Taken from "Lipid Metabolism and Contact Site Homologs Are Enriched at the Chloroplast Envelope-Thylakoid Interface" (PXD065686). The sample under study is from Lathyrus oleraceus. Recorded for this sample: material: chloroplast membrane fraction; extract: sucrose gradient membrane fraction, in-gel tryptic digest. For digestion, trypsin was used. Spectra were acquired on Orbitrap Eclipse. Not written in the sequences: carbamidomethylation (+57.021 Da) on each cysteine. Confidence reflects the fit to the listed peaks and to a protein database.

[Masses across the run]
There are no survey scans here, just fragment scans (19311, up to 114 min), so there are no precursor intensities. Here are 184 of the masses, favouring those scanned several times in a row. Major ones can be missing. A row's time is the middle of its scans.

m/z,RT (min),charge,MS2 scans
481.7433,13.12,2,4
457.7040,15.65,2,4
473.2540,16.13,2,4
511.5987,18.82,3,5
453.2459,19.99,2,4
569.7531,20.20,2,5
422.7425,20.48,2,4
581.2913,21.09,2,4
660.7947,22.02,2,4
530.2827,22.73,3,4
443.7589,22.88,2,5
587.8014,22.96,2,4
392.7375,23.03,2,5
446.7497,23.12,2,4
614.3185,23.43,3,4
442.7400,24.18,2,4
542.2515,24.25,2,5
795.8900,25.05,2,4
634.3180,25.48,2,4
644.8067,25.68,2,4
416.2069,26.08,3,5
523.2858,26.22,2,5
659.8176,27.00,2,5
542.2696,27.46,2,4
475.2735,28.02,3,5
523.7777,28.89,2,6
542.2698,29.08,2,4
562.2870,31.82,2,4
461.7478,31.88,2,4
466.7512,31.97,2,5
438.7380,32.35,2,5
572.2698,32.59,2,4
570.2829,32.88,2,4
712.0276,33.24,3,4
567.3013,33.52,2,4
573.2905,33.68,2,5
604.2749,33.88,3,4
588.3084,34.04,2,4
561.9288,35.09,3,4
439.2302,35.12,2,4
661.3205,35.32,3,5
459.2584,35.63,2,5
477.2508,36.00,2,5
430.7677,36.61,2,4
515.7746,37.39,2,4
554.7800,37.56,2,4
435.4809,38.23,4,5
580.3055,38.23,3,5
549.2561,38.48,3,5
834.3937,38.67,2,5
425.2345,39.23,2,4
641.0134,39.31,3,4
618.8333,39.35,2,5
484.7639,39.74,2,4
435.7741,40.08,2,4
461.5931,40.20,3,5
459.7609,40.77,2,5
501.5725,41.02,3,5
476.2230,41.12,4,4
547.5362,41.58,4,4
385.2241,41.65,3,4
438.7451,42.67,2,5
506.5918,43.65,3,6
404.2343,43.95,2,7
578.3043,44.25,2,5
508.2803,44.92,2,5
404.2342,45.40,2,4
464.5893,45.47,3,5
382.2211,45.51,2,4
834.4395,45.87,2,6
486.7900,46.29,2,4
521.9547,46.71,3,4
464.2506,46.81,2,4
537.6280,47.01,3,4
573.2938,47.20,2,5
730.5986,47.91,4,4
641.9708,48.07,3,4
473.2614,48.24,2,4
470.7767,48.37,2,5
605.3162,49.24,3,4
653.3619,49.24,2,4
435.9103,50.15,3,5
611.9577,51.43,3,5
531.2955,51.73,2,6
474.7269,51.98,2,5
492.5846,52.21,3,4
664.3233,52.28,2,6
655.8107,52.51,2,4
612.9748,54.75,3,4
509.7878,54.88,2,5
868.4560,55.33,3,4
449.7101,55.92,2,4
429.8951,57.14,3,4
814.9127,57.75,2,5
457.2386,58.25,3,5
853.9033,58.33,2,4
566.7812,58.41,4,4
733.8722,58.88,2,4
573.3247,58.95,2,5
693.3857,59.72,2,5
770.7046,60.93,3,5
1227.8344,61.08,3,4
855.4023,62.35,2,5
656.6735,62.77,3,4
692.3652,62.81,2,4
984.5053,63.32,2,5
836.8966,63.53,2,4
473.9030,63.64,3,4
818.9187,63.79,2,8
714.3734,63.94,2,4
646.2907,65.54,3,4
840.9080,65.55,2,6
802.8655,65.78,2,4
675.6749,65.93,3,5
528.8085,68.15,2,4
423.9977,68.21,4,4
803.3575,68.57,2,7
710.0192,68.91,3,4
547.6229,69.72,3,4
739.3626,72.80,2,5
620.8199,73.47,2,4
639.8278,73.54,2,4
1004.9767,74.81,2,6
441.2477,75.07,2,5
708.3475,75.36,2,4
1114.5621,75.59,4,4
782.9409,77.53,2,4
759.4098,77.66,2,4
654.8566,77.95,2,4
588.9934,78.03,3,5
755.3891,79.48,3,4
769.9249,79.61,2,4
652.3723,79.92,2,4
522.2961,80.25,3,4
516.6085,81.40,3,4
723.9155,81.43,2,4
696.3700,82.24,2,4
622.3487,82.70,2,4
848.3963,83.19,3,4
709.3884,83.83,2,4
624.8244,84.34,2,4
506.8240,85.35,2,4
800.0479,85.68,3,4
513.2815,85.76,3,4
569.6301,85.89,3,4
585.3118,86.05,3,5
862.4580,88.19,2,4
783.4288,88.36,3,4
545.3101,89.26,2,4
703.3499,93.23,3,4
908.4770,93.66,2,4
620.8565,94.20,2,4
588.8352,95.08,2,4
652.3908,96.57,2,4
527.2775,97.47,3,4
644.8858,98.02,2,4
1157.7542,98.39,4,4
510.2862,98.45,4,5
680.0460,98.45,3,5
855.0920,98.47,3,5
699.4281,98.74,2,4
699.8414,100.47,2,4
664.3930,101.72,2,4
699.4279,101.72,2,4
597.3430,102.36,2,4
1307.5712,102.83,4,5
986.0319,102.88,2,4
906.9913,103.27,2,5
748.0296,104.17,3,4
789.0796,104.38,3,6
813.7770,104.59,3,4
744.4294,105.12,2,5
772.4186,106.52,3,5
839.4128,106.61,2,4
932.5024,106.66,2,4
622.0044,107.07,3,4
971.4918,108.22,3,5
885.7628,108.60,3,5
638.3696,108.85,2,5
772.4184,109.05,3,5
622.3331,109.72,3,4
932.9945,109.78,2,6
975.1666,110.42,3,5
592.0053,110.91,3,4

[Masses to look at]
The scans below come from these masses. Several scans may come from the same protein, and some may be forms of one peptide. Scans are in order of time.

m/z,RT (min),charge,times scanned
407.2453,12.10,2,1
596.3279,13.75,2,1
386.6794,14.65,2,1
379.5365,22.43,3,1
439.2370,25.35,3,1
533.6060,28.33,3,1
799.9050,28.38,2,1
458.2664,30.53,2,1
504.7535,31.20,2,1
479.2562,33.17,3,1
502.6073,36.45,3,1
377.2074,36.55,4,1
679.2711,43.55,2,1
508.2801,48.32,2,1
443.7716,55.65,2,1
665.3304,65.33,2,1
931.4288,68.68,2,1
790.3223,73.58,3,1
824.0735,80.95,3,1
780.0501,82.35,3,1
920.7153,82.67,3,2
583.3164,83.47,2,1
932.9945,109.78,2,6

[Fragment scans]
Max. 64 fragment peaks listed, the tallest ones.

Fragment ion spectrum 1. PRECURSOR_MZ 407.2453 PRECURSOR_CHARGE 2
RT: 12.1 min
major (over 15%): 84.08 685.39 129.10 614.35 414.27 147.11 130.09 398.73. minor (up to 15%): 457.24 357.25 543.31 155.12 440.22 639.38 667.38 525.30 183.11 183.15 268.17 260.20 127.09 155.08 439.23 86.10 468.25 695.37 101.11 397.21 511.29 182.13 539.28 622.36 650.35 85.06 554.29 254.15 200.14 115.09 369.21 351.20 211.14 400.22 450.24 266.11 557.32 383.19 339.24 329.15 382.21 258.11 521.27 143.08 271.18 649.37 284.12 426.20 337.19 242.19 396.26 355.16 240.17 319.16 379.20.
Best match: KAAEGPLK (almost certain)
Source protein: Glyceraldehyde-3-phosphate dehydrogenase B, chloroplastic (GAPB, P12859)
Ions assigned:
84.08 → imm(K-NH3)
86.10 → imm(L/I)
101.11 → a1
115.09 → int. AA-CO
127.09 → int. GP-CO
129.10 → y1-H2O
130.09 → y1-NH3
143.08 → int. AA
147.11 → y1
155.08 → int. GP
182.13 → b2-H2O
183.11 → b2-NH3
183.15 → int. PL-CO
200.14 → b2
211.14 → int. PL
242.19 → y2-H2O
254.15 → b3-NH3
258.11 → int. AEG
260.20 → y2
266.11 → int. EGP-H2O
268.17 → int. GPL
271.18 → b3
284.12 → int. EGP
329.15 → int. AAEG
339.24 → y3-H2O
355.16 → int. AEGP
357.25 → y3
382.21 → b4-H2O
383.19 → b4-NH3
396.26 → y4-H2O
397.21 → int. EGPL
398.73 → precursor-NH3(2+)
400.22 → b4
414.27 → y4
439.23 → b5-H2O
440.22 → b5-NH3
457.24 → b5
525.30 → y5-H2O
543.31 → y5
554.29 → b6
614.35 → y6
639.38 → a7
649.37 → b7-H2O
650.35 → b7-NH3
667.38 → b7
685.39 → y7

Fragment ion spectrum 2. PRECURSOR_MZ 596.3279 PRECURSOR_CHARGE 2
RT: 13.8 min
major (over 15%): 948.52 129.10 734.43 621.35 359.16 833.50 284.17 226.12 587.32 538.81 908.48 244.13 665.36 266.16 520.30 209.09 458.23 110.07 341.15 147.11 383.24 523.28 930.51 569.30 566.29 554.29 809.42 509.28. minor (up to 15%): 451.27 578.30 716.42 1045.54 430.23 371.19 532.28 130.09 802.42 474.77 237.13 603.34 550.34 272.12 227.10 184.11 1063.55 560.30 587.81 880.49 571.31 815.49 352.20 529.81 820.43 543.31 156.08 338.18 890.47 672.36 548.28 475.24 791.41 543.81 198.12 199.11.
Best match: DKDVLTHVHK (almost certain)
Source protein: PsbP C-terminal domain-containing protein (KIW84_055748, A0A9D5AK63)
Ions assigned:
110.07 → imm(H)
129.10 → y1-H2O
130.09 → y1-NH3
147.11 → y1
226.12 → b2-H2O
227.10 → b2-NH3
237.13 → int. HV
244.13 → b2
266.16 → y2-H2O
284.17 → y2
338.18 → int. THV
341.15 → b3-H2O
352.20 → int. LTH
359.16 → b3
383.24 → y3
430.23 → a4
451.27 → int. VLTH
458.23 → b4
474.77 → y8(2+)
475.24 → int. THVH
520.30 → y4
523.28 → b9(2+)
529.81 → y9-H2O(2+)
538.81 → y9(2+)
543.31 → a5
571.31 → b5
587.32 → precursor-H2O(2+)
587.81 → precursor-NH3(2+)
603.34 → y5-H2O
621.35 → y5
672.36 → b6
716.42 → y6-H2O
734.43 → y6
791.41 → b7-H2O
809.42 → b7
815.49 → y7-H2O
833.50 → y7
880.49 → a8
890.47 → b8-H2O
908.48 → b8
930.51 → y8-H2O
948.52 → y8
1045.54 → b9

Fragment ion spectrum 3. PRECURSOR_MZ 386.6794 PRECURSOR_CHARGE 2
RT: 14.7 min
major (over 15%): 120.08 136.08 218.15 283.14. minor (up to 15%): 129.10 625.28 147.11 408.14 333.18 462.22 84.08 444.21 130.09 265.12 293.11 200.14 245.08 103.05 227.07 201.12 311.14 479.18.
Best match: no peptide assigned

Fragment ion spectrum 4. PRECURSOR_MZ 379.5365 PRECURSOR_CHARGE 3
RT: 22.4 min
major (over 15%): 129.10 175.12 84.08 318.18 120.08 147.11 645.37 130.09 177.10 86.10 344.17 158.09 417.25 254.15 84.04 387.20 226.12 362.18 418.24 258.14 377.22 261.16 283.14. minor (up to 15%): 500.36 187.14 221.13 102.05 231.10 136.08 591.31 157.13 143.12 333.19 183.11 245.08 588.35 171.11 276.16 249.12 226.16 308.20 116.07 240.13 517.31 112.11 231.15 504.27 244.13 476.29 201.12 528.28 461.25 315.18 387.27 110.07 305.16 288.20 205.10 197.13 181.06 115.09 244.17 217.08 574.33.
Best match: KTFVDEVGNK (almost certain)
Source protein: Protein COFACTOR ASSEMBLY OF COMPLEX C SUBUNIT B ccb1 (KIW84_033119, A0A9D4Y0G2)
Ions assigned:
84.04 → imm(E-H2O)
84.08 → imm(K-NH3)
102.05 → imm(E)
120.08 → imm(F)
129.10 → y1-H2O
130.09 → y1-NH3
147.11 → y1
244.13 → y2-NH3
261.16 → y2
318.18 → y3
377.22 → b3
417.25 → y4
476.29 → b4
528.28 → y5-H2O
591.31 → b5

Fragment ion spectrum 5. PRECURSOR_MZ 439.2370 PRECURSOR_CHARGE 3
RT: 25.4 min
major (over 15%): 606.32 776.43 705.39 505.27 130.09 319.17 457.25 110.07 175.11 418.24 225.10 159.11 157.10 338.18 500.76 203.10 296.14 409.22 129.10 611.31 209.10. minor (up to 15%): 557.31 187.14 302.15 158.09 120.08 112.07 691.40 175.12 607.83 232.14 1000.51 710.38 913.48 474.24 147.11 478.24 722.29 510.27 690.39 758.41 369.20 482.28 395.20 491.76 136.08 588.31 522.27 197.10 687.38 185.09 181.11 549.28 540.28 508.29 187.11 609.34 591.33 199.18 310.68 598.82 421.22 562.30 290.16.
Best match: TTLSHAVTSVSGR (almost certain)
Source protein: peptidylprolyl isomerase (KIW84_020261, A0A9D5B8B1)
Ions assigned:
110.07 → imm(H)
158.09 → y1-NH3
159.11 → int. SV-CO
175.11 → a2
175.12 → y1
181.11 → int. HA-CO
185.09 → b2-H2O
187.11 → int. SV
197.10 → int. SH-CO
203.10 → b2
209.10 → int. HA
225.10 → int. SH
232.14 → y2
296.14 → int. SHA
302.15 → y3-NH3
319.17 → y3
338.18 → int. LSH
395.20 → int. SHAV
409.22 → int. LSHA
418.24 → y4
457.25 → y9(2+)
491.76 → y10-H2O(2+)
500.76 → y10(2+)
505.27 → y5
522.27 → b5-H2O
540.28 → b5
557.31 → y11(2+)
562.30 → b12-H2O(2+)
588.31 → y6-H2O
598.82 → y12-H2O(2+)
606.32 → y6
607.83 → y12(2+)
611.31 → b6
687.38 → y7-H2O
705.39 → y7
710.38 → b7
758.41 → y8-H2O
776.43 → y8
913.48 → y9
1000.51 → y10

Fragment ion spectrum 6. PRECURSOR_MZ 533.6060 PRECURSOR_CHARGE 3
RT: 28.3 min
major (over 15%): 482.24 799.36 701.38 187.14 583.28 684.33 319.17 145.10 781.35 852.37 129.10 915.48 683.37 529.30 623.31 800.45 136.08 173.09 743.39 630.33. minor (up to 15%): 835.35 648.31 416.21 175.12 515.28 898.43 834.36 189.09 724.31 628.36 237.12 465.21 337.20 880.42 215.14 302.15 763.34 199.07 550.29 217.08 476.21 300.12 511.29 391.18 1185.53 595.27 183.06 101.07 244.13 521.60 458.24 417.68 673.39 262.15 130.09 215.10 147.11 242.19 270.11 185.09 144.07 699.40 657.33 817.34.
Best match: TAIKDTAVDTTYGSR (almost certain)
Source protein: Uncharacterized protein (KIW84_025146, A0A9D4YID1)
Ions assigned:
136.08 → imm(Y)
145.10 → a2
173.09 → b2
175.12 → y1
189.09 → int. DT-CO
199.07 → int. DT-H2O
215.10 → int. VD
217.08 → int. DT
242.19 → int. IK
244.13 → int. KD
262.15 → y2
302.15 → y3-NH3
319.17 → y3
391.18 → y7-H2O(2+)
416.21 → int. KDTA
458.24 → b9(2+)
465.21 → y4-NH3
482.24 → y4
511.29 → b5-H2O
529.30 → b5
550.29 → b11-H2O(2+)
583.28 → y5
648.31 → y12-H2O(2+)
657.33 → y12(2+)
673.39 → a7
683.37 → b7-H2O
684.33 → y6
701.38 → b7
781.35 → y7-H2O
799.36 → y7
800.45 → b8
880.42 → y8-H2O
898.43 → y8
915.48 → b9
1185.53 → y11

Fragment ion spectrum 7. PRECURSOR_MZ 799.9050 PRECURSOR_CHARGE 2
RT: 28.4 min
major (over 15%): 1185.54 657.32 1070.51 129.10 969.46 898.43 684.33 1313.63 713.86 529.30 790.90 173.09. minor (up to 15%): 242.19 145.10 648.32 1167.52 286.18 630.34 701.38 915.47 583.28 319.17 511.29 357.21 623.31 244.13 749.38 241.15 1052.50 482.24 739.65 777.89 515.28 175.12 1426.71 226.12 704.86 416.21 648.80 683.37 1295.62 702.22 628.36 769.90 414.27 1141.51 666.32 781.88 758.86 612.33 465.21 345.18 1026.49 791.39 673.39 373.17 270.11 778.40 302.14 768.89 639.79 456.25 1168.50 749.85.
Same neutral mass as scan 6, in a different charge state and at about the same time. Shared peaks include that scan's y1, y3, y4, y5, y6, y8, y11 and y12(2+).
Best match: TAIKDTAVDTTYGSR (almost certain)
Source protein: Uncharacterized protein (KIW84_025146, A0A9D4YID1)
Ions assigned:
145.10 → a2
173.09 → b2
175.12 → y1
242.19 → int. IK
244.13 → int. KD
286.18 → b3
302.14 → y3-NH3
319.17 → y3
345.18 → int. KDT
357.21 → int. IKD
414.27 → b4
416.21 → int. KDTA
465.21 → y4-NH3
482.24 → y4
511.29 → b5-H2O
529.30 → b5
583.28 → y5
612.33 → b6-H2O
648.32 → y12-H2O(2+)
648.80 → y12-NH3(2+)
657.32 → y12(2+)
666.32 → y6-H2O
673.39 → a7
683.37 → b7-H2O
684.33 → y6
701.38 → b7
704.86 → y13-H2O(2+)
713.86 → y13(2+)
749.38 → y14(2+)
790.90 → precursor-H2O(2+)
791.39 → precursor-NH3(2+)
898.43 → y8
915.47 → b9
969.46 → y9
1052.50 → y10-H2O
1070.51 → y10
1167.52 → y11-H2O
1168.50 → y11-NH3
1185.54 → y11
1295.62 → y12-H2O
1313.63 → y12
1426.71 → y13

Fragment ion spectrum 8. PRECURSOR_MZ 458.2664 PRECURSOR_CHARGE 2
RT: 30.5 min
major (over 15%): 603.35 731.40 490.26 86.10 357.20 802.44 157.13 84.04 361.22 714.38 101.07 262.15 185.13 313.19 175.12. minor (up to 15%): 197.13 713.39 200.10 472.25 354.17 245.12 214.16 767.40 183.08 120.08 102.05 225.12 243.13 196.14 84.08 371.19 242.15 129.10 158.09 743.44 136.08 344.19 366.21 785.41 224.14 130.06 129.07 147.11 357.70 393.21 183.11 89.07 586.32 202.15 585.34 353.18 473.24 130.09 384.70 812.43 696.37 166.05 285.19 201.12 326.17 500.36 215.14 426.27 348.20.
Best match: LAQLEVSR (almost certain)
Source protein: (S)-ureidoglycine aminohydrolase cupin domain-containing protein (KIW84_064325, A0A9D4W9W9)
Ions assigned:
84.04 → imm(E-H2O)
86.10 → imm(L/I)
101.07 → imm(Q)
102.05 → imm(E)
157.13 → a2
158.09 → y1-NH3
175.12 → y1
185.13 → b2
200.10 → int. AQ
214.16 → int. QL-CO
215.14 → int. LE-CO
225.12 → int. LE-H2O
242.15 → int. QL
243.13 → int. LE
245.12 → y2-NH3
262.15 → y2
285.19 → a3
313.19 → b3
344.19 → y3-NH3
353.18 → int. QLE-H2O
357.20 → y6-H2O(2+)
357.70 → y6-NH3(2+)
361.22 → y3
366.21 → y6(2+)
371.19 → int. QLE
393.21 → y7-NH3(2+)
426.27 → b4
472.25 → y4-H2O
473.24 → y4-NH3
490.26 → y4
585.34 → y5-H2O
586.32 → y5-NH3
603.35 → y5
713.39 → y6-H2O
714.38 → y6-NH3
731.40 → y6
785.41 → y7-NH3
802.44 → y7

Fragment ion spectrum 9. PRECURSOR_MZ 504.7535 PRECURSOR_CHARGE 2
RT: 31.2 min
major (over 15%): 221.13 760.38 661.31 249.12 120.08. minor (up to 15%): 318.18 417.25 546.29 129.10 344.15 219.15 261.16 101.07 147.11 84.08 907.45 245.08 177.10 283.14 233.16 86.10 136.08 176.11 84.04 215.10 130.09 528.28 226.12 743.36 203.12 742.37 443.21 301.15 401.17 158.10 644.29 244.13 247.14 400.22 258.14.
Compared with scan 4, the neutral mass is about 128.10 Da lighter. The peaks in common include scan 4's y1, y2, y3 and y4. Moved by the same mass: that scan's b3 to 249.12 (b2 here).
Best match: TFVDEVGNK (almost certain)
Source protein: Protein COFACTOR ASSEMBLY OF COMPLEX C SUBUNIT B ccb1 (KIW84_033119, A0A9D4Y0G2)
Ions assigned:
84.04 → imm(E-H2O)
84.08 → imm(K-NH3)
120.08 → imm(F)
129.10 → y1-H2O
130.09 → y1-NH3
147.11 → y1
215.10 → int. VD
219.15 → int. FV-CO
221.13 → a2
244.13 → y2-NH3
245.08 → int. DE
247.14 → int. FV
249.12 → b2
261.16 → y2
301.15 → y3-NH3
318.18 → y3
344.15 → int. VDE
400.22 → y4-NH3
401.17 → int. DEVG
417.25 → y4
443.21 → int. VDEV
528.28 → y5-H2O
546.29 → y5
644.29 → y6-NH3
661.31 → y6
742.37 → y7-H2O
743.36 → y7-NH3
760.38 → y7
907.45 → y8

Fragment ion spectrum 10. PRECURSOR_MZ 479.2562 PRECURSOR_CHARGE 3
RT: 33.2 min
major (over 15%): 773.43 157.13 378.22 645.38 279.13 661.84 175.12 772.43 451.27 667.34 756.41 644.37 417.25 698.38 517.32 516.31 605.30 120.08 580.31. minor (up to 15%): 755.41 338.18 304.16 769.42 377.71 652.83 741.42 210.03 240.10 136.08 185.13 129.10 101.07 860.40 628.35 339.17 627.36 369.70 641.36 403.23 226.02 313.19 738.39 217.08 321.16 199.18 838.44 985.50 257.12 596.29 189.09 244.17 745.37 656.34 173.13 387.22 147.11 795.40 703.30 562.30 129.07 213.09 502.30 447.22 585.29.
Best match: IIREEGASELYR (almost certain)
Source protein: Adenine nucleotide transporter bt1 (KIW84_060801, A0A9D4W3W1)
Ions assigned:
136.08 → imm(Y)
175.12 → y1
199.18 → a2
321.16 → y2-NH3
338.18 → y2
451.27 → y3
562.30 → y4-H2O
580.31 → y4
596.29 → y10-H2O(2+)
605.30 → y10(2+)
641.36 → b5
652.83 → y11-H2O(2+)
661.84 → y11(2+)
667.34 → y5
698.38 → b6
741.42 → a7
769.42 → b7
795.40 → y7
838.44 → b8-H2O
985.50 → b9
Apparently also in the isolation window: AIQQVLER, 2+, precursor 478.78. Ions: b2 185.13, y2 304.16, b3 313.19, y3 417.25, y4 516.31, y5 644.37, y6 772.43

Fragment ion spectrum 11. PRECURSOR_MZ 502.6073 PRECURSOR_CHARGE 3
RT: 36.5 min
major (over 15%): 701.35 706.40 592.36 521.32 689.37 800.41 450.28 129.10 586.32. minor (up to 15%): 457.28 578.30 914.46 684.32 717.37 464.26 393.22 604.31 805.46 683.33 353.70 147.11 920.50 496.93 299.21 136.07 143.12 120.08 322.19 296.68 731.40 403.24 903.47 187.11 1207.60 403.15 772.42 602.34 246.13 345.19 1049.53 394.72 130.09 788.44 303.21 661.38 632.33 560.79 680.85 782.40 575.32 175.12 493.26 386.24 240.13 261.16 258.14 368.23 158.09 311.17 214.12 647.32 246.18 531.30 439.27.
Best match: KGISAEDVNAAFRK (almost certain)
Source protein: Glyceraldehyde-3-phosphate dehydrogenase B, chloroplastic (GAPB, P12859)
Ions assigned:
120.08 → imm(F)
129.10 → y1-H2O
130.09 → y1-NH3
147.11 → y1
214.12 → int. VN
240.13 → int. GIS-H2O
258.14 → int. GIS
261.16 → y4(2+)
296.68 → y5(2+)
299.21 → b3
303.21 → y2
345.19 → y6-NH3(2+)
353.70 → y6(2+)
368.23 → b4-H2O
386.24 → b4
394.72 → y7-NH3(2+)
403.15 → int. SAED
403.24 → y7(2+)
439.27 → b5-H2O
450.28 → y3
457.28 → b5
496.93 → precursor-NH3(3+)
521.32 → y4
560.79 → y10(2+)
575.32 → y5-NH3
586.32 → b6
592.36 → y5
604.31 → y11(2+)
680.85 → y13-NH3(2+)
683.33 → b7-H2O
684.32 → b7-NH3
701.35 → b7
706.40 → y6
772.42 → a8
782.40 → b8-H2O
788.44 → y7-NH3
800.41 → b8
805.46 → y7
903.47 → y8-NH3
914.46 → b9
920.50 → y8
1049.53 → y9
1207.60 → y11

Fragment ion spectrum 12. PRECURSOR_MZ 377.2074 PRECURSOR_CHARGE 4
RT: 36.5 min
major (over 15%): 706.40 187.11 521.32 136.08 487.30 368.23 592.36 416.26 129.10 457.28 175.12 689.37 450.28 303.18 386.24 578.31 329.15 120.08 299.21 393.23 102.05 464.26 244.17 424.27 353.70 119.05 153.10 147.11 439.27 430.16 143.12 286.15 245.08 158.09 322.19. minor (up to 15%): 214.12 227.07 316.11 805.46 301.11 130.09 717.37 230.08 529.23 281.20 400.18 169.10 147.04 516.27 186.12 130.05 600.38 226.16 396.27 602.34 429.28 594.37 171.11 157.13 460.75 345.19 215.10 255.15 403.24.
The same neutral mass as scan 11, at another charge and at about the same time. The peaks in common include scan 11's b5, y1, y3, y4, y5, y6, y6(2+) and y7(2+).
Best match: KGISAEDVNAAFRK (almost certain)
Source protein: Glyceraldehyde-3-phosphate dehydrogenase B, chloroplastic (GAPB, P12859)
Ions assigned:
102.05 → imm(E)
120.08 → imm(F)
129.10 → y1-H2O
130.09 → y1-NH3
143.12 → int. GI-CO
147.11 → y1
169.10 → b2-NH3
171.11 → int. GI
186.12 → b2
187.11 → int. DV-CO
214.12 → int. VN
215.10 → int. DV
227.07 → int. ED-H2O
245.08 → int. ED
281.20 → b3-H2O
299.21 → b3
316.11 → int. AED
329.15 → int. DVN
345.19 → y6-NH3(2+)
353.70 → y6(2+)
368.23 → b4-H2O
386.24 → b4
400.18 → int. DVNA
403.24 → y7(2+)
429.28 → a5
439.27 → b5-H2O
450.28 → y3
457.28 → b5
460.75 → y8(2+)
516.27 → y9-H2O(2+)
521.32 → y4
592.36 → y5
706.40 → y6

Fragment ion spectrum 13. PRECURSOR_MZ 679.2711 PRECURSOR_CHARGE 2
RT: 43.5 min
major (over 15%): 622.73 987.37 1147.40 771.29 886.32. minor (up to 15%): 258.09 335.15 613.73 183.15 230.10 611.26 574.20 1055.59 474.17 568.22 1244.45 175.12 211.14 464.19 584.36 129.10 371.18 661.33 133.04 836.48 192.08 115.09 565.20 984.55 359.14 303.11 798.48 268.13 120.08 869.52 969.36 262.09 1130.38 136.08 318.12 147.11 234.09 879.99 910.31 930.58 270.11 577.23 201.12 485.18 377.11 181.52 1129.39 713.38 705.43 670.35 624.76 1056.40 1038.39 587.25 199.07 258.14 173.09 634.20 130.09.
Best match: LPCTDCFECR (almost certain)
Source protein: Uncharacterized protein (KIW84_025146, A0A9D4YID1)
Ions assigned:
120.08 → imm(F)
133.04 → imm(C(cam))
175.12 → y1
183.15 → a2
211.14 → b2
230.10 → int. PC-CO
234.09 → int. CT-CO
258.09 → int. PC
262.09 → int. CT
318.12 → y2-NH3
335.15 → y2
359.14 → int. PCT
371.18 → b3
377.11 → int. CTD
464.19 → y3
474.17 → int. PCTD
485.18 → y7-H2O(2+)
565.20 → y8-H2O(2+)
574.20 → y8(2+)
587.25 → b5
611.26 → y4
613.73 → y9-H2O(2+)
622.73 → y9(2+)
634.20 → int. PCTDC
771.29 → y5
886.32 → y6
969.36 → y7-H2O
987.37 → y7
1129.39 → y8-H2O
1130.38 → y8-NH3
1147.40 → y8
1244.45 → y9

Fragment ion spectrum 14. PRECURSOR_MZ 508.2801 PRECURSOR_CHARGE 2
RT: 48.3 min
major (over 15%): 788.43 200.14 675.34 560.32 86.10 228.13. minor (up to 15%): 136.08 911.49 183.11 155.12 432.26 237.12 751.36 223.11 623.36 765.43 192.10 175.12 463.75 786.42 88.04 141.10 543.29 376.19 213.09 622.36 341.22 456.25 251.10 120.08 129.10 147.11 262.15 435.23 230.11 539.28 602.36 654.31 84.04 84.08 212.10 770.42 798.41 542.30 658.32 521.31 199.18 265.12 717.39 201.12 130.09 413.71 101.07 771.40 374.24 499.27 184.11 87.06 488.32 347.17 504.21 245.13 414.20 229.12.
Best match: NILDQGLSR (almost certain)
Source protein: phytol kinase (KIW84_064728, A0A9D4WB25)
Ions assigned:
84.04 → imm(Q-NH3)
86.10 → imm(L/I)
87.06 → a1
88.04 → imm(D)
101.07 → imm(Q)
175.12 → y1
183.11 → int. LS-H2O
200.14 → a2
201.12 → int. LS
228.13 → b2
229.12 → int. LD
245.13 → y2-NH3
262.15 → y2
341.22 → b3
414.20 → int. LDQG
432.26 → y4
456.25 → b4
542.30 → y5-H2O
543.29 → y5-NH3
560.32 → y5
658.32 → y6-NH3
675.34 → y6
770.42 → y7-H2O
771.40 → y7-NH3
788.43 → y7

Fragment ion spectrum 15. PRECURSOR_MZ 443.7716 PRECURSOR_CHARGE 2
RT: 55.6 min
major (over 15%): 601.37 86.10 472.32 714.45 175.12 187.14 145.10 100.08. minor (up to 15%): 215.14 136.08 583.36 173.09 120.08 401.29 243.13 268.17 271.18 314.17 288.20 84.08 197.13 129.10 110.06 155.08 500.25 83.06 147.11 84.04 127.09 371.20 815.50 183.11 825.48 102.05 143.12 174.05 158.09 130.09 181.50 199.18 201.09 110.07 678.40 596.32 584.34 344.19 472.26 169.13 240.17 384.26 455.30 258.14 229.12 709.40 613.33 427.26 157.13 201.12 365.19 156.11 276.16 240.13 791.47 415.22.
Best match: ATIEAILR (almost certain)
Source protein: peptidylprolyl isomerase (KIW84_020261, A0A9D5B8B1)
Ions assigned:
84.04 → imm(E-H2O)
86.10 → imm(L/I)
102.05 → imm(E)
145.10 → a2
155.08 → b2-H2O
158.09 → y1-NH3
173.09 → b2
175.12 → y1
187.14 → int. TI-CO
197.13 → int. TI-H2O
201.09 → int. EA
215.14 → int. TI
243.13 → int. IE
268.17 → b3-H2O
271.18 → y2-NH3
288.20 → y2
314.17 → int. IEA
384.26 → y3-NH3
401.29 → y3
415.22 → b4
427.26 → int. IEAI
455.30 → y4-NH3
472.32 → y4
583.36 → y5-H2O
584.34 → y5-NH3
601.37 → y5
714.45 → y6
815.50 → y7

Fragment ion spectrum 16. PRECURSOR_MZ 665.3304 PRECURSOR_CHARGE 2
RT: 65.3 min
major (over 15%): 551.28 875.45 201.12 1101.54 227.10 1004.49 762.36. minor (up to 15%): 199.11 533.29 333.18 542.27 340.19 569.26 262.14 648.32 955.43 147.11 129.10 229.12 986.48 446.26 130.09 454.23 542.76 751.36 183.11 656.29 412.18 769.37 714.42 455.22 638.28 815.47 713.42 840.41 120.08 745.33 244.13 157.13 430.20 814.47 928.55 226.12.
Best match: DLPELNDSIADK (almost certain)
Source protein: peptidylprolyl isomerase (KIW84_020261, A0A9D5B8B1)
Ions assigned:
129.10 → y1-H2O
130.09 → y1-NH3
147.11 → y1
199.11 → int. PE-CO
201.12 → a2
227.10 → int. PE
229.12 → b2
244.13 → y2-H2O
262.14 → y2
333.18 → y3
340.19 → int. LPE
430.20 → int. LNDS
446.26 → y4
454.23 → int. PELN
455.22 → b4
533.29 → y5
542.27 → y10-H2O(2+)
542.76 → y10-NH3(2+)
551.28 → y10(2+)
569.26 → int. PELND
648.32 → y6
656.29 → int. PELNDS
745.33 → y7-NH3
762.36 → y7
875.45 → y8
986.48 → y9-H2O
1004.49 → y9
1101.54 → y10

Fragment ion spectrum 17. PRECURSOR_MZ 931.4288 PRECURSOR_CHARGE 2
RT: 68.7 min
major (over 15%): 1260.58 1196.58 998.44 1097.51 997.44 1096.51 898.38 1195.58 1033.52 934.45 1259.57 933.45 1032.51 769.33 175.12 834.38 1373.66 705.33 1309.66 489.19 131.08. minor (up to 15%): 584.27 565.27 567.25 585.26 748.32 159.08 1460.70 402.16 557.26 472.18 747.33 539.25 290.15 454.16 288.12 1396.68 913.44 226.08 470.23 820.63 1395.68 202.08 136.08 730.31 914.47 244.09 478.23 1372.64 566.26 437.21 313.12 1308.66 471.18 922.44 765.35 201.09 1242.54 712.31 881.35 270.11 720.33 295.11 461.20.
Best match: no peptide assigned
Part of the spectrum fits: SAENSLYVVEGM[Oxidation]QFDR, 2+, precursor 930.92. Ions: b2 159.08, y1 175.12, b3 288.12, y2 290.15, b4 402.16, y3 437.21, b5 489.19, y4 565.27, y5 712.31, b7 765.35, y6 769.33, y7 898.38, y8 997.44, y9 1096.51, y10 1259.57

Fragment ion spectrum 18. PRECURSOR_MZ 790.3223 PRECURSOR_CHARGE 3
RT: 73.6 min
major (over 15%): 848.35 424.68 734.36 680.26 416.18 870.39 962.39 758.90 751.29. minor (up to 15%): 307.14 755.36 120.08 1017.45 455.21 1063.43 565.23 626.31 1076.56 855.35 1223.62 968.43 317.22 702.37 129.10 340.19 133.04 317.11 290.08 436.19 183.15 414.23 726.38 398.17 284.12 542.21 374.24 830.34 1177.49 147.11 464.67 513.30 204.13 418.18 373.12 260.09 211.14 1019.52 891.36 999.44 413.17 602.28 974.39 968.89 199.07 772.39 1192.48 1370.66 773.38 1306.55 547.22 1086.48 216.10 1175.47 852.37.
Best match: VGSGDPLEDFCETNPADEECK (almost certain)
Source protein: Glyceraldehyde-3-phosphate dehydrogenase B, chloroplastic (GAPB, P12859)
Ions assigned:
120.08 → imm(F)
129.10 → a2
133.04 → imm(C(cam))
147.11 → y1
183.15 → int. PL-CO
211.14 → int. PL
216.10 → int. TN
260.09 → int. SGD
284.12 → int. PAD
290.08 → int. CE
307.14 → y2
317.11 → int. GSGD
340.19 → int. PLE
398.17 → b5-H2O
413.17 → int. PADE
416.18 → b5
418.18 → y3-H2O
424.68 → y7(2+)
436.19 → y3
455.21 → int. DPLE
542.21 → int. PADEE
547.22 → y4-H2O
565.23 → y4
602.28 → int. PLEDF
626.31 → b7
680.26 → y5
751.29 → y6
755.36 → b8
830.34 → y7-H2O
848.35 → y7
852.37 → b9-H2O
870.39 → b9
962.39 → y8
968.89 → y16-NH3(2+)
999.44 → b10-H2O
1017.45 → b10
1063.43 → y9
1177.49 → b11
1192.48 → y10

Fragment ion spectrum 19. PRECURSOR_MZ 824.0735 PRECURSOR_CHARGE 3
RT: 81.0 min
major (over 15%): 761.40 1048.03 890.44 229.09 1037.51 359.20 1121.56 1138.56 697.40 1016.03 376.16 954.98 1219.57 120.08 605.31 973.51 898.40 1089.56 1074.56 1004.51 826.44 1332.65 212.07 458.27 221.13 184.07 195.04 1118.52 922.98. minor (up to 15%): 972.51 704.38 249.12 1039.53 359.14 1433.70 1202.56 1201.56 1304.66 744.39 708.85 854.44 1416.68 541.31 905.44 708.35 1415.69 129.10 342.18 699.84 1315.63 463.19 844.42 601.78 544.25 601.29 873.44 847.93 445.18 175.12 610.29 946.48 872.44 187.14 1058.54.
Best match: NNFSVVDRGETITFEGVM[Oxidation]VPSR (almost certain)
Source protein: Protein COFACTOR ASSEMBLY OF COMPLEX C SUBUNIT B ccb1 (KIW84_033119, A0A9D4Y0G2)
Ions assigned:
120.08 → imm(F)
175.12 → y1
212.07 → b2-NH3
221.13 → y4-NH3(2+)
229.09 → b2
249.12 → int. TF
342.18 → y3-NH3
359.14 → b3-NH3
359.20 → y3
376.16 → b3
445.18 → b4-H2O
458.27 → y4
463.19 → b4
541.31 → y5-CH4SO
544.25 → b5-H2O
601.29 → b11-H2O(2+)
601.78 → b11-NH3(2+)
605.31 → y5
610.29 → b11(2+)
697.40 → y7-CH4SO
704.38 → y6
708.35 → b13-H2O(2+)
708.85 → b13-NH3(2+)
761.40 → y7
847.93 → y15(2+)
872.44 → y8-H2O
873.44 → y8-H2O M+1
890.44 → y8
905.44 → y16(2+)
922.98 → y17-CH4SO(2+)
954.98 → y17(2+)
972.51 → y18-CH4SO(2+)
973.51 → y9-CH4SO
1004.51 → y18(2+)
1016.03 → y19-CH4SO(2+)
1037.51 → y9
1048.03 → y19(2+)
1074.56 → y10-CH4SO
1089.56 → y20-CH4SO(2+)
1118.52 → b10
1121.56 → y20(2+)
1138.56 → y10
1201.56 → b11-H2O
1202.56 → b11-H2O M+1
1219.57 → b11
1304.66 → a12
1315.63 → b12-NH3
1332.65 → b12
1415.69 → b13-H2O
1416.68 → b13-NH3
1433.70 → b13

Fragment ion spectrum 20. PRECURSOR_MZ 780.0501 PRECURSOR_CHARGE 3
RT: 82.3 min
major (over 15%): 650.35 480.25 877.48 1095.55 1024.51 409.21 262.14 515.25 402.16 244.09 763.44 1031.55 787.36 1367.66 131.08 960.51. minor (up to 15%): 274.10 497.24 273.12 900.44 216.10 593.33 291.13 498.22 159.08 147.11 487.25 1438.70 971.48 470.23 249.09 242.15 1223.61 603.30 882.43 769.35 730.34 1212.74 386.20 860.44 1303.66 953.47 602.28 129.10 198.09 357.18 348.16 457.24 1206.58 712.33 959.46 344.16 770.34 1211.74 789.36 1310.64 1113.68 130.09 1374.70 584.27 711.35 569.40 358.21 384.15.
Best match: SADQLSQGLAGSQAM[Oxidation]NIGLAFDK (almost certain)
Source protein: Uncharacterized protein (KIW84_025146, A0A9D4YID1)
Ions assigned:
129.10 → y1-H2O
130.09 → y1-NH3
131.08 → a2
147.11 → y1
159.08 → b2
198.09 → int. SQ-H2O
216.10 → int. SQ
242.15 → int. QL
244.09 → int. DQ
262.14 → y2
273.12 → int. SQG
274.10 → b3
344.16 → int. AGSQ
357.18 → int. DQL
384.15 → b4-H2O
386.20 → int. LSQG
402.16 → b4
409.21 → y3
457.24 → int. QLSQ
480.25 → y4
487.25 → a5
497.24 → b5-H2O
498.22 → b5-NH3
515.25 → b5
584.27 → b6-H2O
593.33 → y5
602.28 → b6
603.30 → y11-H2O(2+)
650.35 → y6
711.35 → y14-NH3(2+)
712.33 → b7-H2O
730.34 → b7
763.44 → y7
769.35 → b8-H2O
787.36 → b8
877.48 → y8
882.43 → b9-H2O
900.44 → b9
953.47 → b10-H2O
960.51 → y9-CH4SO
971.48 → b10
1024.51 → y9
1031.55 → y10-CH4SO
1095.55 → y10
1206.58 → y11-NH3
1223.61 → y11
1303.66 → y13-CH4SO
1310.64 → y12
1367.66 → y13
1374.70 → y14-CH4SO
1438.70 → y14

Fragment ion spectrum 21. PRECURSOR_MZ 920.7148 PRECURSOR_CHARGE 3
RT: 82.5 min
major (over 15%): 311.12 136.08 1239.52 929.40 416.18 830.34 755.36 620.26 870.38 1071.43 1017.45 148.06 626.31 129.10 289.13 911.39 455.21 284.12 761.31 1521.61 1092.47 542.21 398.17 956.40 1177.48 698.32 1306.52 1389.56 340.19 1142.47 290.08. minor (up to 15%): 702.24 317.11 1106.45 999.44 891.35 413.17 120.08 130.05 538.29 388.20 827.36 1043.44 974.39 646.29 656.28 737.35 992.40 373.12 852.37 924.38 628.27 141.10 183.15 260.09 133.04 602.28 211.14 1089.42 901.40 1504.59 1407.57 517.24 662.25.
Compared with scan 18, this peptide measures about 391.18 Da heavier. Recurring here: scan 18's b5, b7, b8, b9, b10 and b11. Moved by the same mass: scan 18's y1 to 538.29 (y4 here), y2 to 698.32 (y5 here), y3 to 827.36 (y6 here), y4 to 956.40 (y7 here), y5 to 1071.43 (y8 here).
Best match: VGSGDPLEDFCETNPADEECKVYE (almost certain)
Source protein: Glyceraldehyde-3-phosphate dehydrogenase B, chloroplastic (GAPB, P12859)
Ions assigned:
120.08 → imm(F)
129.10 → a2
130.05 → y1-H2O
133.04 → imm(C(cam))
136.08 → imm(Y)
148.06 → y1
183.15 → int. PL-CO
211.14 → int. PL
260.09 → int. SGD
284.12 → int. PAD
289.13 → int. CK
290.08 → int. CE
311.12 → y2
317.11 → int. GSGD
340.19 → int. PLE
398.17 → b5-H2O
413.17 → int. PADE
416.18 → b5
455.21 → int. DPLE
517.24 → int. ECKV
538.29 → y4
542.21 → int. PADEE
602.28 → int. PLEDF
620.26 → y10(2+)
626.31 → b7
698.32 → y5
702.24 → int. PADEEC
737.35 → b8-H2O
755.36 → b8
827.36 → y6
852.37 → b9-H2O
870.38 → b9
956.40 → y7
999.44 → b10-H2O
1017.45 → b10
1071.43 → y8
1142.47 → y9
1177.48 → b11
1239.52 → y10
1306.52 → b12
1389.56 → b13-H2O
1407.57 → b13
1504.59 → b14-NH3
1521.61 → b14

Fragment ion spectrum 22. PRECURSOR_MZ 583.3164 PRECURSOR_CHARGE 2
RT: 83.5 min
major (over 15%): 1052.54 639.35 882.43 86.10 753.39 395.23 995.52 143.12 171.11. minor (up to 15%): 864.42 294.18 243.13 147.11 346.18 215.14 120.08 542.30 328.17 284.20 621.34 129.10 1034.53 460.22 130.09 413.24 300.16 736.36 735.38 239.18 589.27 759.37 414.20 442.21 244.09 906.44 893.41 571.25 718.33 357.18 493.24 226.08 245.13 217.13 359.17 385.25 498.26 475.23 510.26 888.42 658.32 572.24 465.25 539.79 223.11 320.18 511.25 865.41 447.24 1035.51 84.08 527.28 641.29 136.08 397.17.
Best match: IGIENPFTFK (almost certain)
Source protein: Uncharacterized protein (KIW84_025146, A0A9D4YID1)
Ions assigned:
84.08 → imm(K-NH3)
86.10 → imm(L/I)
120.08 → imm(F)
129.10 → y1-H2O
130.09 → y1-NH3
143.12 → a2
147.11 → y1
171.11 → b2
215.14 → int. IE-CO
217.13 → int. PF-CO
226.08 → int. EN-H2O
243.13 → int. IE
244.09 → int. EN
245.13 → int. PF
284.20 → b3
294.18 → y2
300.16 → int. GIE
320.18 → y5(2+)
328.17 → int. PFT-H2O
346.18 → int. PFT
357.18 → int. IEN
359.17 → int. NPF
385.25 → a4
395.23 → y3
413.24 → b4
414.20 → int. GIEN
460.22 → int. NPFT
493.24 → int. PFTF
498.26 → y8(2+)
510.26 → b5-NH3
527.28 → b5
542.30 → y4
621.34 → y5-H2O
639.35 → y5
735.38 → y6-H2O
753.39 → y6
864.42 → y7-H2O
865.41 → y7-NH3
882.43 → y7
995.52 → y8
1034.53 → y9-H2O
1035.51 → y9-NH3
1052.54 → y9

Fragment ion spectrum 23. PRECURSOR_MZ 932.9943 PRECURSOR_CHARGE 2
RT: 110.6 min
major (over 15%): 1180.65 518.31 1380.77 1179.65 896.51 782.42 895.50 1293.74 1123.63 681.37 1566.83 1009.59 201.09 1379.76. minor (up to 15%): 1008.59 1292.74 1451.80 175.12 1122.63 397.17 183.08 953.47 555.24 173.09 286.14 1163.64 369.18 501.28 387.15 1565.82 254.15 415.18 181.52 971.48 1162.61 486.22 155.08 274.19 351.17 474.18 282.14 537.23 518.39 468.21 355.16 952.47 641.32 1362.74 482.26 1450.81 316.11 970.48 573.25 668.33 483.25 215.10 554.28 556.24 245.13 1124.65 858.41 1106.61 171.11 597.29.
Best match: unknown

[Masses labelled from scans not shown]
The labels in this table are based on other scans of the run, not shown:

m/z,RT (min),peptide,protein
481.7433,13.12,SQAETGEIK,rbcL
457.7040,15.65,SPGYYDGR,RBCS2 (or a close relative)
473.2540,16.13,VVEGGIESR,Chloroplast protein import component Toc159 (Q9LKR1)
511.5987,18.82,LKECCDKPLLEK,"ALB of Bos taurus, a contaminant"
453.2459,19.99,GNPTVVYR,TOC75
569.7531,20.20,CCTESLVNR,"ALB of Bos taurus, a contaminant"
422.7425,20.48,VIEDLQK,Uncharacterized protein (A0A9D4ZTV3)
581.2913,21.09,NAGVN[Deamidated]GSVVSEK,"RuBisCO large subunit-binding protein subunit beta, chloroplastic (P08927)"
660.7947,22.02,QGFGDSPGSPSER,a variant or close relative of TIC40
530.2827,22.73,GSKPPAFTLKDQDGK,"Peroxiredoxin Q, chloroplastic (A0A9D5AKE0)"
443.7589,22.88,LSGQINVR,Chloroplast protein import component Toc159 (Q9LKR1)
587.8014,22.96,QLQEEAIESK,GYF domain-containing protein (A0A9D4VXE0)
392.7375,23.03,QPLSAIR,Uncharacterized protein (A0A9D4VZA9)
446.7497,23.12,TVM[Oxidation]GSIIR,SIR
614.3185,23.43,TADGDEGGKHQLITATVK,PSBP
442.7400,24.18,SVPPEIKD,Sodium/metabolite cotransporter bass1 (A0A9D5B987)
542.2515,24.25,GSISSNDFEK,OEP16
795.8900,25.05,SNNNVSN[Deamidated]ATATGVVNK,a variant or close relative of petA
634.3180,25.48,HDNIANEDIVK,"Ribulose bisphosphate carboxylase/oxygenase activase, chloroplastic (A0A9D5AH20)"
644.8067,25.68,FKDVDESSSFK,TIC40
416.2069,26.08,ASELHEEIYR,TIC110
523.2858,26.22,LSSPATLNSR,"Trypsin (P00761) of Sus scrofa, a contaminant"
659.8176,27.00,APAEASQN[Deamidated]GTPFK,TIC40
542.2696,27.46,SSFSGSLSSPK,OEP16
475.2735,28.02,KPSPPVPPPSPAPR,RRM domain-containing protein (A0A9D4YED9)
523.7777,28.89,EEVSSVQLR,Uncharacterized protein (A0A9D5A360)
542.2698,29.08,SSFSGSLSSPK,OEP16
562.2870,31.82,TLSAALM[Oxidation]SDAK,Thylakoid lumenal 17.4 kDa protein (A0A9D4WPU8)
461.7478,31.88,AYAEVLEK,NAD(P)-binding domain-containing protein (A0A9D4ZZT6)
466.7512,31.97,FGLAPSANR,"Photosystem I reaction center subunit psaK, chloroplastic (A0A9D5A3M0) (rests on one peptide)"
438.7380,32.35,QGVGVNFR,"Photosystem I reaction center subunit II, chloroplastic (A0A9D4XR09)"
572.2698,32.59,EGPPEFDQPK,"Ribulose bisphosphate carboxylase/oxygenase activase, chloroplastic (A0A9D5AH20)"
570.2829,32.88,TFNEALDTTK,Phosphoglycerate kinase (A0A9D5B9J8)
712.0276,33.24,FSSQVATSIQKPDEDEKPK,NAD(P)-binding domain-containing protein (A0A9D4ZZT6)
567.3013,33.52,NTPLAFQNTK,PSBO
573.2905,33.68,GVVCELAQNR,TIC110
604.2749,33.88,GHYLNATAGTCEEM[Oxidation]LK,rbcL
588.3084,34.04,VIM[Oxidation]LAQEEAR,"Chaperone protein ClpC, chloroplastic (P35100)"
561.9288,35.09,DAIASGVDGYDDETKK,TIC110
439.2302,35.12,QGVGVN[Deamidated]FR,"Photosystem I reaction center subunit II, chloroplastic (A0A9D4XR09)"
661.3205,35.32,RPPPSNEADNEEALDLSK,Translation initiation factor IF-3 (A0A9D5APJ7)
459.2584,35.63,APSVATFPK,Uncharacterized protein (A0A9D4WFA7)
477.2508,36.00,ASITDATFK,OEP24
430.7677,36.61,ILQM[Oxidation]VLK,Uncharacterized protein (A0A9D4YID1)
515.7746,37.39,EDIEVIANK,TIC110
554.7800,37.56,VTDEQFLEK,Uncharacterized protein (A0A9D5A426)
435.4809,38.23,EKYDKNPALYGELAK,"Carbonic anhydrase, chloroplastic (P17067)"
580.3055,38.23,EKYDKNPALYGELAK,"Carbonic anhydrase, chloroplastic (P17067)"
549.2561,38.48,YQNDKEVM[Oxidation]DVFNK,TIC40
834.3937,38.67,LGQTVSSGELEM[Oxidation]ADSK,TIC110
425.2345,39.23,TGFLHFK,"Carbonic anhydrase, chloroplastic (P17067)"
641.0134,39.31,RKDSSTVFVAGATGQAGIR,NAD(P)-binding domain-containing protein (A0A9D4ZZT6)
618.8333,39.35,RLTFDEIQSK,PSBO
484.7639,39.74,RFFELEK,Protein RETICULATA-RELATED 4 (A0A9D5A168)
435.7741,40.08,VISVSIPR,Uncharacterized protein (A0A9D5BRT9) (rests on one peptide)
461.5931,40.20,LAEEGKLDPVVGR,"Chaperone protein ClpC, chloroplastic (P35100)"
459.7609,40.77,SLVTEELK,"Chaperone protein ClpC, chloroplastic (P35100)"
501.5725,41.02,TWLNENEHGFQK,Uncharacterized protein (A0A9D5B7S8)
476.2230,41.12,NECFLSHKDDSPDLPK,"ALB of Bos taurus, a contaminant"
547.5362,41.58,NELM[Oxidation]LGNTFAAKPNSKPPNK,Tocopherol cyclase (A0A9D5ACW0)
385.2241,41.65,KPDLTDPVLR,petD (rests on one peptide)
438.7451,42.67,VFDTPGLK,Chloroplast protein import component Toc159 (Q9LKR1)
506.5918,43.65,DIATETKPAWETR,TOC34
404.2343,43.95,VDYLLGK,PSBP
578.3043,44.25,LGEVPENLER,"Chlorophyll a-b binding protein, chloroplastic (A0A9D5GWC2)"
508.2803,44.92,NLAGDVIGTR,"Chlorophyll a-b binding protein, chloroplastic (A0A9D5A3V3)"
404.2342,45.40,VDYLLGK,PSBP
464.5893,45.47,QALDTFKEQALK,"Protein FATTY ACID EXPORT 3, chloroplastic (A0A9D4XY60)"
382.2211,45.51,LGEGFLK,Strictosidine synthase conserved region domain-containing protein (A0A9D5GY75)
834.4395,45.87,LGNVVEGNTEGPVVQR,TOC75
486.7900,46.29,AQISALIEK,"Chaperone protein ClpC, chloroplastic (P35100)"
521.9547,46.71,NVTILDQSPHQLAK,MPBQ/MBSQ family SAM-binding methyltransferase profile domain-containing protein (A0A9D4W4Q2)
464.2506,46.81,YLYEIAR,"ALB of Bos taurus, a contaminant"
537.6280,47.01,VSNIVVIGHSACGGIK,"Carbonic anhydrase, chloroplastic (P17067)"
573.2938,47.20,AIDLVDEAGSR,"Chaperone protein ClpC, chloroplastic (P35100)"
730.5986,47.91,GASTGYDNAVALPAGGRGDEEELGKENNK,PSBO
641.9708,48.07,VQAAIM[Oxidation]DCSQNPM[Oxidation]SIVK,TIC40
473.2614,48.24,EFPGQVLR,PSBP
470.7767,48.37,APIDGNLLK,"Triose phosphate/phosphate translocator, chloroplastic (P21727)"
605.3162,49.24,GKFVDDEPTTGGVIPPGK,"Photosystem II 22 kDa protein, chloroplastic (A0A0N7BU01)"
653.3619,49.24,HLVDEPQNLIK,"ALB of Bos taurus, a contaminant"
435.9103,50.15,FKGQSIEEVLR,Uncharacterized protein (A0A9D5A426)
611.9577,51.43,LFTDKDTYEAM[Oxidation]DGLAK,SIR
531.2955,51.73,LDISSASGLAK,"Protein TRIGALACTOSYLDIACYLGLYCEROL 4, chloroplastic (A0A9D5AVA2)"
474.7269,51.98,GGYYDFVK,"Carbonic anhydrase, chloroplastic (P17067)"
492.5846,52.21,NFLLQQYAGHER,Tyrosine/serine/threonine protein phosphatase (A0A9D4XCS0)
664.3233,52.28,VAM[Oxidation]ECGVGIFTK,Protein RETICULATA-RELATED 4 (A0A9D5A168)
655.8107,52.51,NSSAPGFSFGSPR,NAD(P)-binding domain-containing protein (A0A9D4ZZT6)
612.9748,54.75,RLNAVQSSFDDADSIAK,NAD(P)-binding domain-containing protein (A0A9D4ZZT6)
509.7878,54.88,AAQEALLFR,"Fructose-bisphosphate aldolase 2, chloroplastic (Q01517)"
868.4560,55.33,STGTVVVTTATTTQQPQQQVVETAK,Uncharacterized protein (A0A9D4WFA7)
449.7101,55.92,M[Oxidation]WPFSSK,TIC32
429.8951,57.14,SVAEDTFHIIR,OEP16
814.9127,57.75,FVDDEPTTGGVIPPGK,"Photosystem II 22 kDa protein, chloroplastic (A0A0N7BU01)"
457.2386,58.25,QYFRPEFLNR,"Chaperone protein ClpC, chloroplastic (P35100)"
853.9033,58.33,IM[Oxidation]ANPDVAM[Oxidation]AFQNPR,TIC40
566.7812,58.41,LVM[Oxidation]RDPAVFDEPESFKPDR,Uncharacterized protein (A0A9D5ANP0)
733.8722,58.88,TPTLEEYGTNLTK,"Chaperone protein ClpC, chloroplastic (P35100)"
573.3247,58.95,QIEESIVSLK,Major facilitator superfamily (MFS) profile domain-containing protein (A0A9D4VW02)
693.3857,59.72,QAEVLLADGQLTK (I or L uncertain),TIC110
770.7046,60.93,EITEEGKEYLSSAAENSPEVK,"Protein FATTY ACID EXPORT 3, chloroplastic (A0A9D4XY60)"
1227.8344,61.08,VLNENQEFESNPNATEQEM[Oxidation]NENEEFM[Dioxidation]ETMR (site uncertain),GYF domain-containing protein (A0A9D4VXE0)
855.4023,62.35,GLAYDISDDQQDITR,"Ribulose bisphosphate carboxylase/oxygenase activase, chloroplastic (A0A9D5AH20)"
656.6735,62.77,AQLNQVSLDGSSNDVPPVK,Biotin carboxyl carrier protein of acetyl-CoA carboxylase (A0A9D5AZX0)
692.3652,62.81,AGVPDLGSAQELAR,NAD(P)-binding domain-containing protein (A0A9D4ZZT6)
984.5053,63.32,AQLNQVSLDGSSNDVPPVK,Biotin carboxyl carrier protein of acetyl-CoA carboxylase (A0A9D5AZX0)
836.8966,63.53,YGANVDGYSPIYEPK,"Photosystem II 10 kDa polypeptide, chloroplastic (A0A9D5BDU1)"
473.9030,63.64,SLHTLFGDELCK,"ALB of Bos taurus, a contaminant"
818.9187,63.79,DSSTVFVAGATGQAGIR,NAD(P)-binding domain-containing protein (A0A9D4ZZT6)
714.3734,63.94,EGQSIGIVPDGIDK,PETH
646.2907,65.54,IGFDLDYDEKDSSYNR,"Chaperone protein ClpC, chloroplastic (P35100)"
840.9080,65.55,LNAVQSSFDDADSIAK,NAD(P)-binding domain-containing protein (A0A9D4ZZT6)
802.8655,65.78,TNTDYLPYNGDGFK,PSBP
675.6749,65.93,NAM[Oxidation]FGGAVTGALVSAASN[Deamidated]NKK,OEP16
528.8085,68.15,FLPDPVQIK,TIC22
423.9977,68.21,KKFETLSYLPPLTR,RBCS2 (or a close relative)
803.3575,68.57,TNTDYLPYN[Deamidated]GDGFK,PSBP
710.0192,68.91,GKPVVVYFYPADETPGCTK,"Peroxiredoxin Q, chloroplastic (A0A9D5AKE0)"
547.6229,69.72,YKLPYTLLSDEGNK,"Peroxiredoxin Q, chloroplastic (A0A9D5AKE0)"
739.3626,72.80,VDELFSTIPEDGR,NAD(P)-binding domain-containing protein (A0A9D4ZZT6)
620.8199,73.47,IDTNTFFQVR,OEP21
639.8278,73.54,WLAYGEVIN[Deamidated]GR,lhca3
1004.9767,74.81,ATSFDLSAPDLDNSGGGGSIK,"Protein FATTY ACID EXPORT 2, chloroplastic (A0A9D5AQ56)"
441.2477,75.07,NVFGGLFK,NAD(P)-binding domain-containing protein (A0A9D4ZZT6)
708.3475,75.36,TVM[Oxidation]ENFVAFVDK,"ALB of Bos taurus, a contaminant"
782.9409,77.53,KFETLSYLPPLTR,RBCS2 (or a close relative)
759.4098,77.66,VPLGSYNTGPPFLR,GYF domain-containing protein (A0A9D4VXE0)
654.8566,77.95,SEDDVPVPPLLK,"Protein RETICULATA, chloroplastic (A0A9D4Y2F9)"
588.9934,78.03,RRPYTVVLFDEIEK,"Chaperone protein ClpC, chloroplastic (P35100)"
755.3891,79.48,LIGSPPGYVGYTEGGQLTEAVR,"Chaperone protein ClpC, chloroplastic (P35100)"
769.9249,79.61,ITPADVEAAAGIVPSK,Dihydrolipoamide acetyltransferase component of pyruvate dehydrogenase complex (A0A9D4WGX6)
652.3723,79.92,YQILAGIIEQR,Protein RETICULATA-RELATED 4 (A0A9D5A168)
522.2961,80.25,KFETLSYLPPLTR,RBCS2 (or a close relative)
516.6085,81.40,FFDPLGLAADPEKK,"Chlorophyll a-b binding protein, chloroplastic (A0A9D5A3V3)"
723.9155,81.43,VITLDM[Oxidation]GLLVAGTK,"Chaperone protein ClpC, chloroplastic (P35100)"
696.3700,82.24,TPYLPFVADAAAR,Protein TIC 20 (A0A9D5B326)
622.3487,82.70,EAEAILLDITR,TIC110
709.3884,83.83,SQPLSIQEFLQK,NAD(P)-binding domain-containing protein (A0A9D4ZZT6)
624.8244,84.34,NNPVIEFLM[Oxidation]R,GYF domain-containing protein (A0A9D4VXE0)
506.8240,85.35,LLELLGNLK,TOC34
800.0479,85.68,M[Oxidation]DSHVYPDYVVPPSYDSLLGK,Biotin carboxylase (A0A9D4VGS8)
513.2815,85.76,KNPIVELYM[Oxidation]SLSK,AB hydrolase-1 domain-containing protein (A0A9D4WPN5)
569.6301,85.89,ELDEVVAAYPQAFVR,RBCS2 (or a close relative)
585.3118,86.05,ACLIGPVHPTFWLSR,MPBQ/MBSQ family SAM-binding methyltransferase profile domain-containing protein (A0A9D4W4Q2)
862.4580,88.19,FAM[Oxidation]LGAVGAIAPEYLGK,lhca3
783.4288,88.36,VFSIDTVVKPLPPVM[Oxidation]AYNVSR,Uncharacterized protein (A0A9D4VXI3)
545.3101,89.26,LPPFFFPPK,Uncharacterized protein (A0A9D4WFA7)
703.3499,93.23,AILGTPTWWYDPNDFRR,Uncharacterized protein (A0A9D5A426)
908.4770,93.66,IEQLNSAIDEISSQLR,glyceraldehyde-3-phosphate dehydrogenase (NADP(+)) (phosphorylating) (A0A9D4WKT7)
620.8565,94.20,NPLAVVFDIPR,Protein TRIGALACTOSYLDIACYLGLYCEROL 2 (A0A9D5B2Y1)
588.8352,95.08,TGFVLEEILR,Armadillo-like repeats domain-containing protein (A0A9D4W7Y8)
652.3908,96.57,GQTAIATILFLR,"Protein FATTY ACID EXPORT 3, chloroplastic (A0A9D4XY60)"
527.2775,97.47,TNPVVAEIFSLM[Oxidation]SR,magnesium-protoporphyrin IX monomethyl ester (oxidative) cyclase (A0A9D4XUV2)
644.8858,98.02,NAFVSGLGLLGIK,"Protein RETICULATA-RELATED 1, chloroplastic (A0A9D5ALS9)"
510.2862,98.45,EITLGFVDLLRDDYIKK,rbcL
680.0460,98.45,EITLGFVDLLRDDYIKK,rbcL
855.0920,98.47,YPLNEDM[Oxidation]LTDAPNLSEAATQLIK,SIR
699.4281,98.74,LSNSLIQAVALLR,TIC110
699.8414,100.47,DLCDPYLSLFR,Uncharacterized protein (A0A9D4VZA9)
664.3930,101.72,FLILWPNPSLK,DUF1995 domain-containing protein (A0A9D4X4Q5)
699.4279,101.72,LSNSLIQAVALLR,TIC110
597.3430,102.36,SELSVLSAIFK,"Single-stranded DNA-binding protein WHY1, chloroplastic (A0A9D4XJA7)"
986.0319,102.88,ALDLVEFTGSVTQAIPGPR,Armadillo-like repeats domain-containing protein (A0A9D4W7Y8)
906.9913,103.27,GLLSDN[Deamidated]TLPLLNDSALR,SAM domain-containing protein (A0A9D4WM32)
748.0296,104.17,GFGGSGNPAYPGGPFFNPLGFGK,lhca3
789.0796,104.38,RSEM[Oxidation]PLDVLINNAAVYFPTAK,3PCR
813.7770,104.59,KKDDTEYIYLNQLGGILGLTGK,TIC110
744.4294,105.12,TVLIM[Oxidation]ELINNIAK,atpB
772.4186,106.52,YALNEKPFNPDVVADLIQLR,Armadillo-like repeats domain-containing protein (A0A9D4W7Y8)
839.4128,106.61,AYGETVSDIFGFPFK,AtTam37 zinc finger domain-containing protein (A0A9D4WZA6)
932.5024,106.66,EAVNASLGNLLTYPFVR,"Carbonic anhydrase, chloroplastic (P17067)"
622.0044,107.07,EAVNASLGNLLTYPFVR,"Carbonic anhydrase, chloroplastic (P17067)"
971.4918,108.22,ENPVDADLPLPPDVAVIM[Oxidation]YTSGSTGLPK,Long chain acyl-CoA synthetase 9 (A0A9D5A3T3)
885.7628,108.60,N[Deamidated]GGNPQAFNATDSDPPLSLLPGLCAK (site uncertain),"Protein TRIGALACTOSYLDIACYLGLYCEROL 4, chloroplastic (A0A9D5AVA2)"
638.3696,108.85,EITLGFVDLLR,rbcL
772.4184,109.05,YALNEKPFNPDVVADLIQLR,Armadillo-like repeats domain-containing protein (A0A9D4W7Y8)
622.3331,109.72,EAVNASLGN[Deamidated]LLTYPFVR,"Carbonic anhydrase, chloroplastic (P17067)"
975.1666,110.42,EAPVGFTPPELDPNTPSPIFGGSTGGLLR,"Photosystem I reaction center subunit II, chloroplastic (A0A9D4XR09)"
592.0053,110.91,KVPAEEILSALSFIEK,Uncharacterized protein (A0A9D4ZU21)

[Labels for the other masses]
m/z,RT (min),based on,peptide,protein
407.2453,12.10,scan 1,KAAEGPLK,GAPB
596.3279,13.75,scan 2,DKDVLTHVHK,PsbP C-terminal domain-containing protein (A0A9D5AK63)
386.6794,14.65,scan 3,unknown,-
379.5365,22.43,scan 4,KTFVDEVGNK,Protein COFACTOR ASSEMBLY OF COMPLEX C SUBUNIT B ccb1 (A0A9D4Y0G2)
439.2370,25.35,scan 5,TTLSHAVTSVSGR,peptidylprolyl isomerase (A0A9D5B8B1)
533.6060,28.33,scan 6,TAIKDTAVDTTYGSR,Uncharacterized protein (A0A9D4YID1)
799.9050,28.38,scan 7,TAIKDTAVDTTYGSR,Uncharacterized protein (A0A9D4YID1)
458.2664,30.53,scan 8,LAQLEVSR,(S)-ureidoglycine aminohydrolase cupin domain-containing protein (A0A9D4W9W9)
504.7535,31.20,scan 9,TFVDEVGNK,Protein COFACTOR ASSEMBLY OF COMPLEX C SUBUNIT B ccb1 (A0A9D4Y0G2)
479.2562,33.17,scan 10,IIREEGASELYR,Adenine nucleotide transporter bt1 (A0A9D4W3W1)
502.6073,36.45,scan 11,KGISAEDVNAAFRK,GAPB
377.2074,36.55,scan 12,KGISAEDVNAAFRK,GAPB
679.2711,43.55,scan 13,LPCTDCFECR,Uncharacterized protein (A0A9D4YID1)
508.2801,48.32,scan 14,NILDQGLSR,phytol kinase (A0A9D4WB25)
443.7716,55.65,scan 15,ATIEAILR,peptidylprolyl isomerase (A0A9D5B8B1)
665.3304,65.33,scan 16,DLPELNDSIADK,peptidylprolyl isomerase (A0A9D5B8B1)
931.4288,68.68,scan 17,unknown,-
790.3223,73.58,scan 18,VGSGDPLEDFCETNPADEECK,GAPB
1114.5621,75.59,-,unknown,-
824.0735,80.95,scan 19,NNFSVVDRGETITFEGVM[Oxidation]VPSR,Protein COFACTOR ASSEMBLY OF COMPLEX C SUBUNIT B ccb1 (A0A9D4Y0G2)
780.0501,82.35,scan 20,SADQLSQGLAGSQAM[Oxidation]NIGLAFDK,Uncharacterized protein (A0A9D4YID1)
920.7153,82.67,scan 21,VGSGDPLEDFCETNPADEECKVYE,GAPB
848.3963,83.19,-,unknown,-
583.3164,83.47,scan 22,IGIENPFTFK,Uncharacterized protein (A0A9D4YID1)
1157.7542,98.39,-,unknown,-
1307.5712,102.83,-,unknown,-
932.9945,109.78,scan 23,unknown,-

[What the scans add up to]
- Scans 1, 11, 12, 18 and 21: 4 peptides of Glyceraldehyde-3-phosphate dehydrogenase B, chloroplastic (GAPB, P12859). These scans cover residues 338-358 and 428-451 of its 451 residues.
- Scans 4, 9 and 19: 3 peptides of Protein COFACTOR ASSEMBLY OF COMPLEX C SUBUNIT B ccb1 (KIW84_033119, A0A9D4Y0G2). These scans cover residues 108-117 and 133-154 of its 257 residues.
- Scans 5, 15 and 16: 3 peptides of peptidylprolyl isomerase (KIW84_020261, A0A9D5B8B1). These scans cover residues 152-172 and 351-362 of its 537 residues.
- Scans 6, 7, 13, 20 and 22: 4 peptides of Uncharacterized protein (KIW84_025146, A0A9D4YID1). These scans cover residues 12-21, 163-200 and 282-291 of its 297 residues.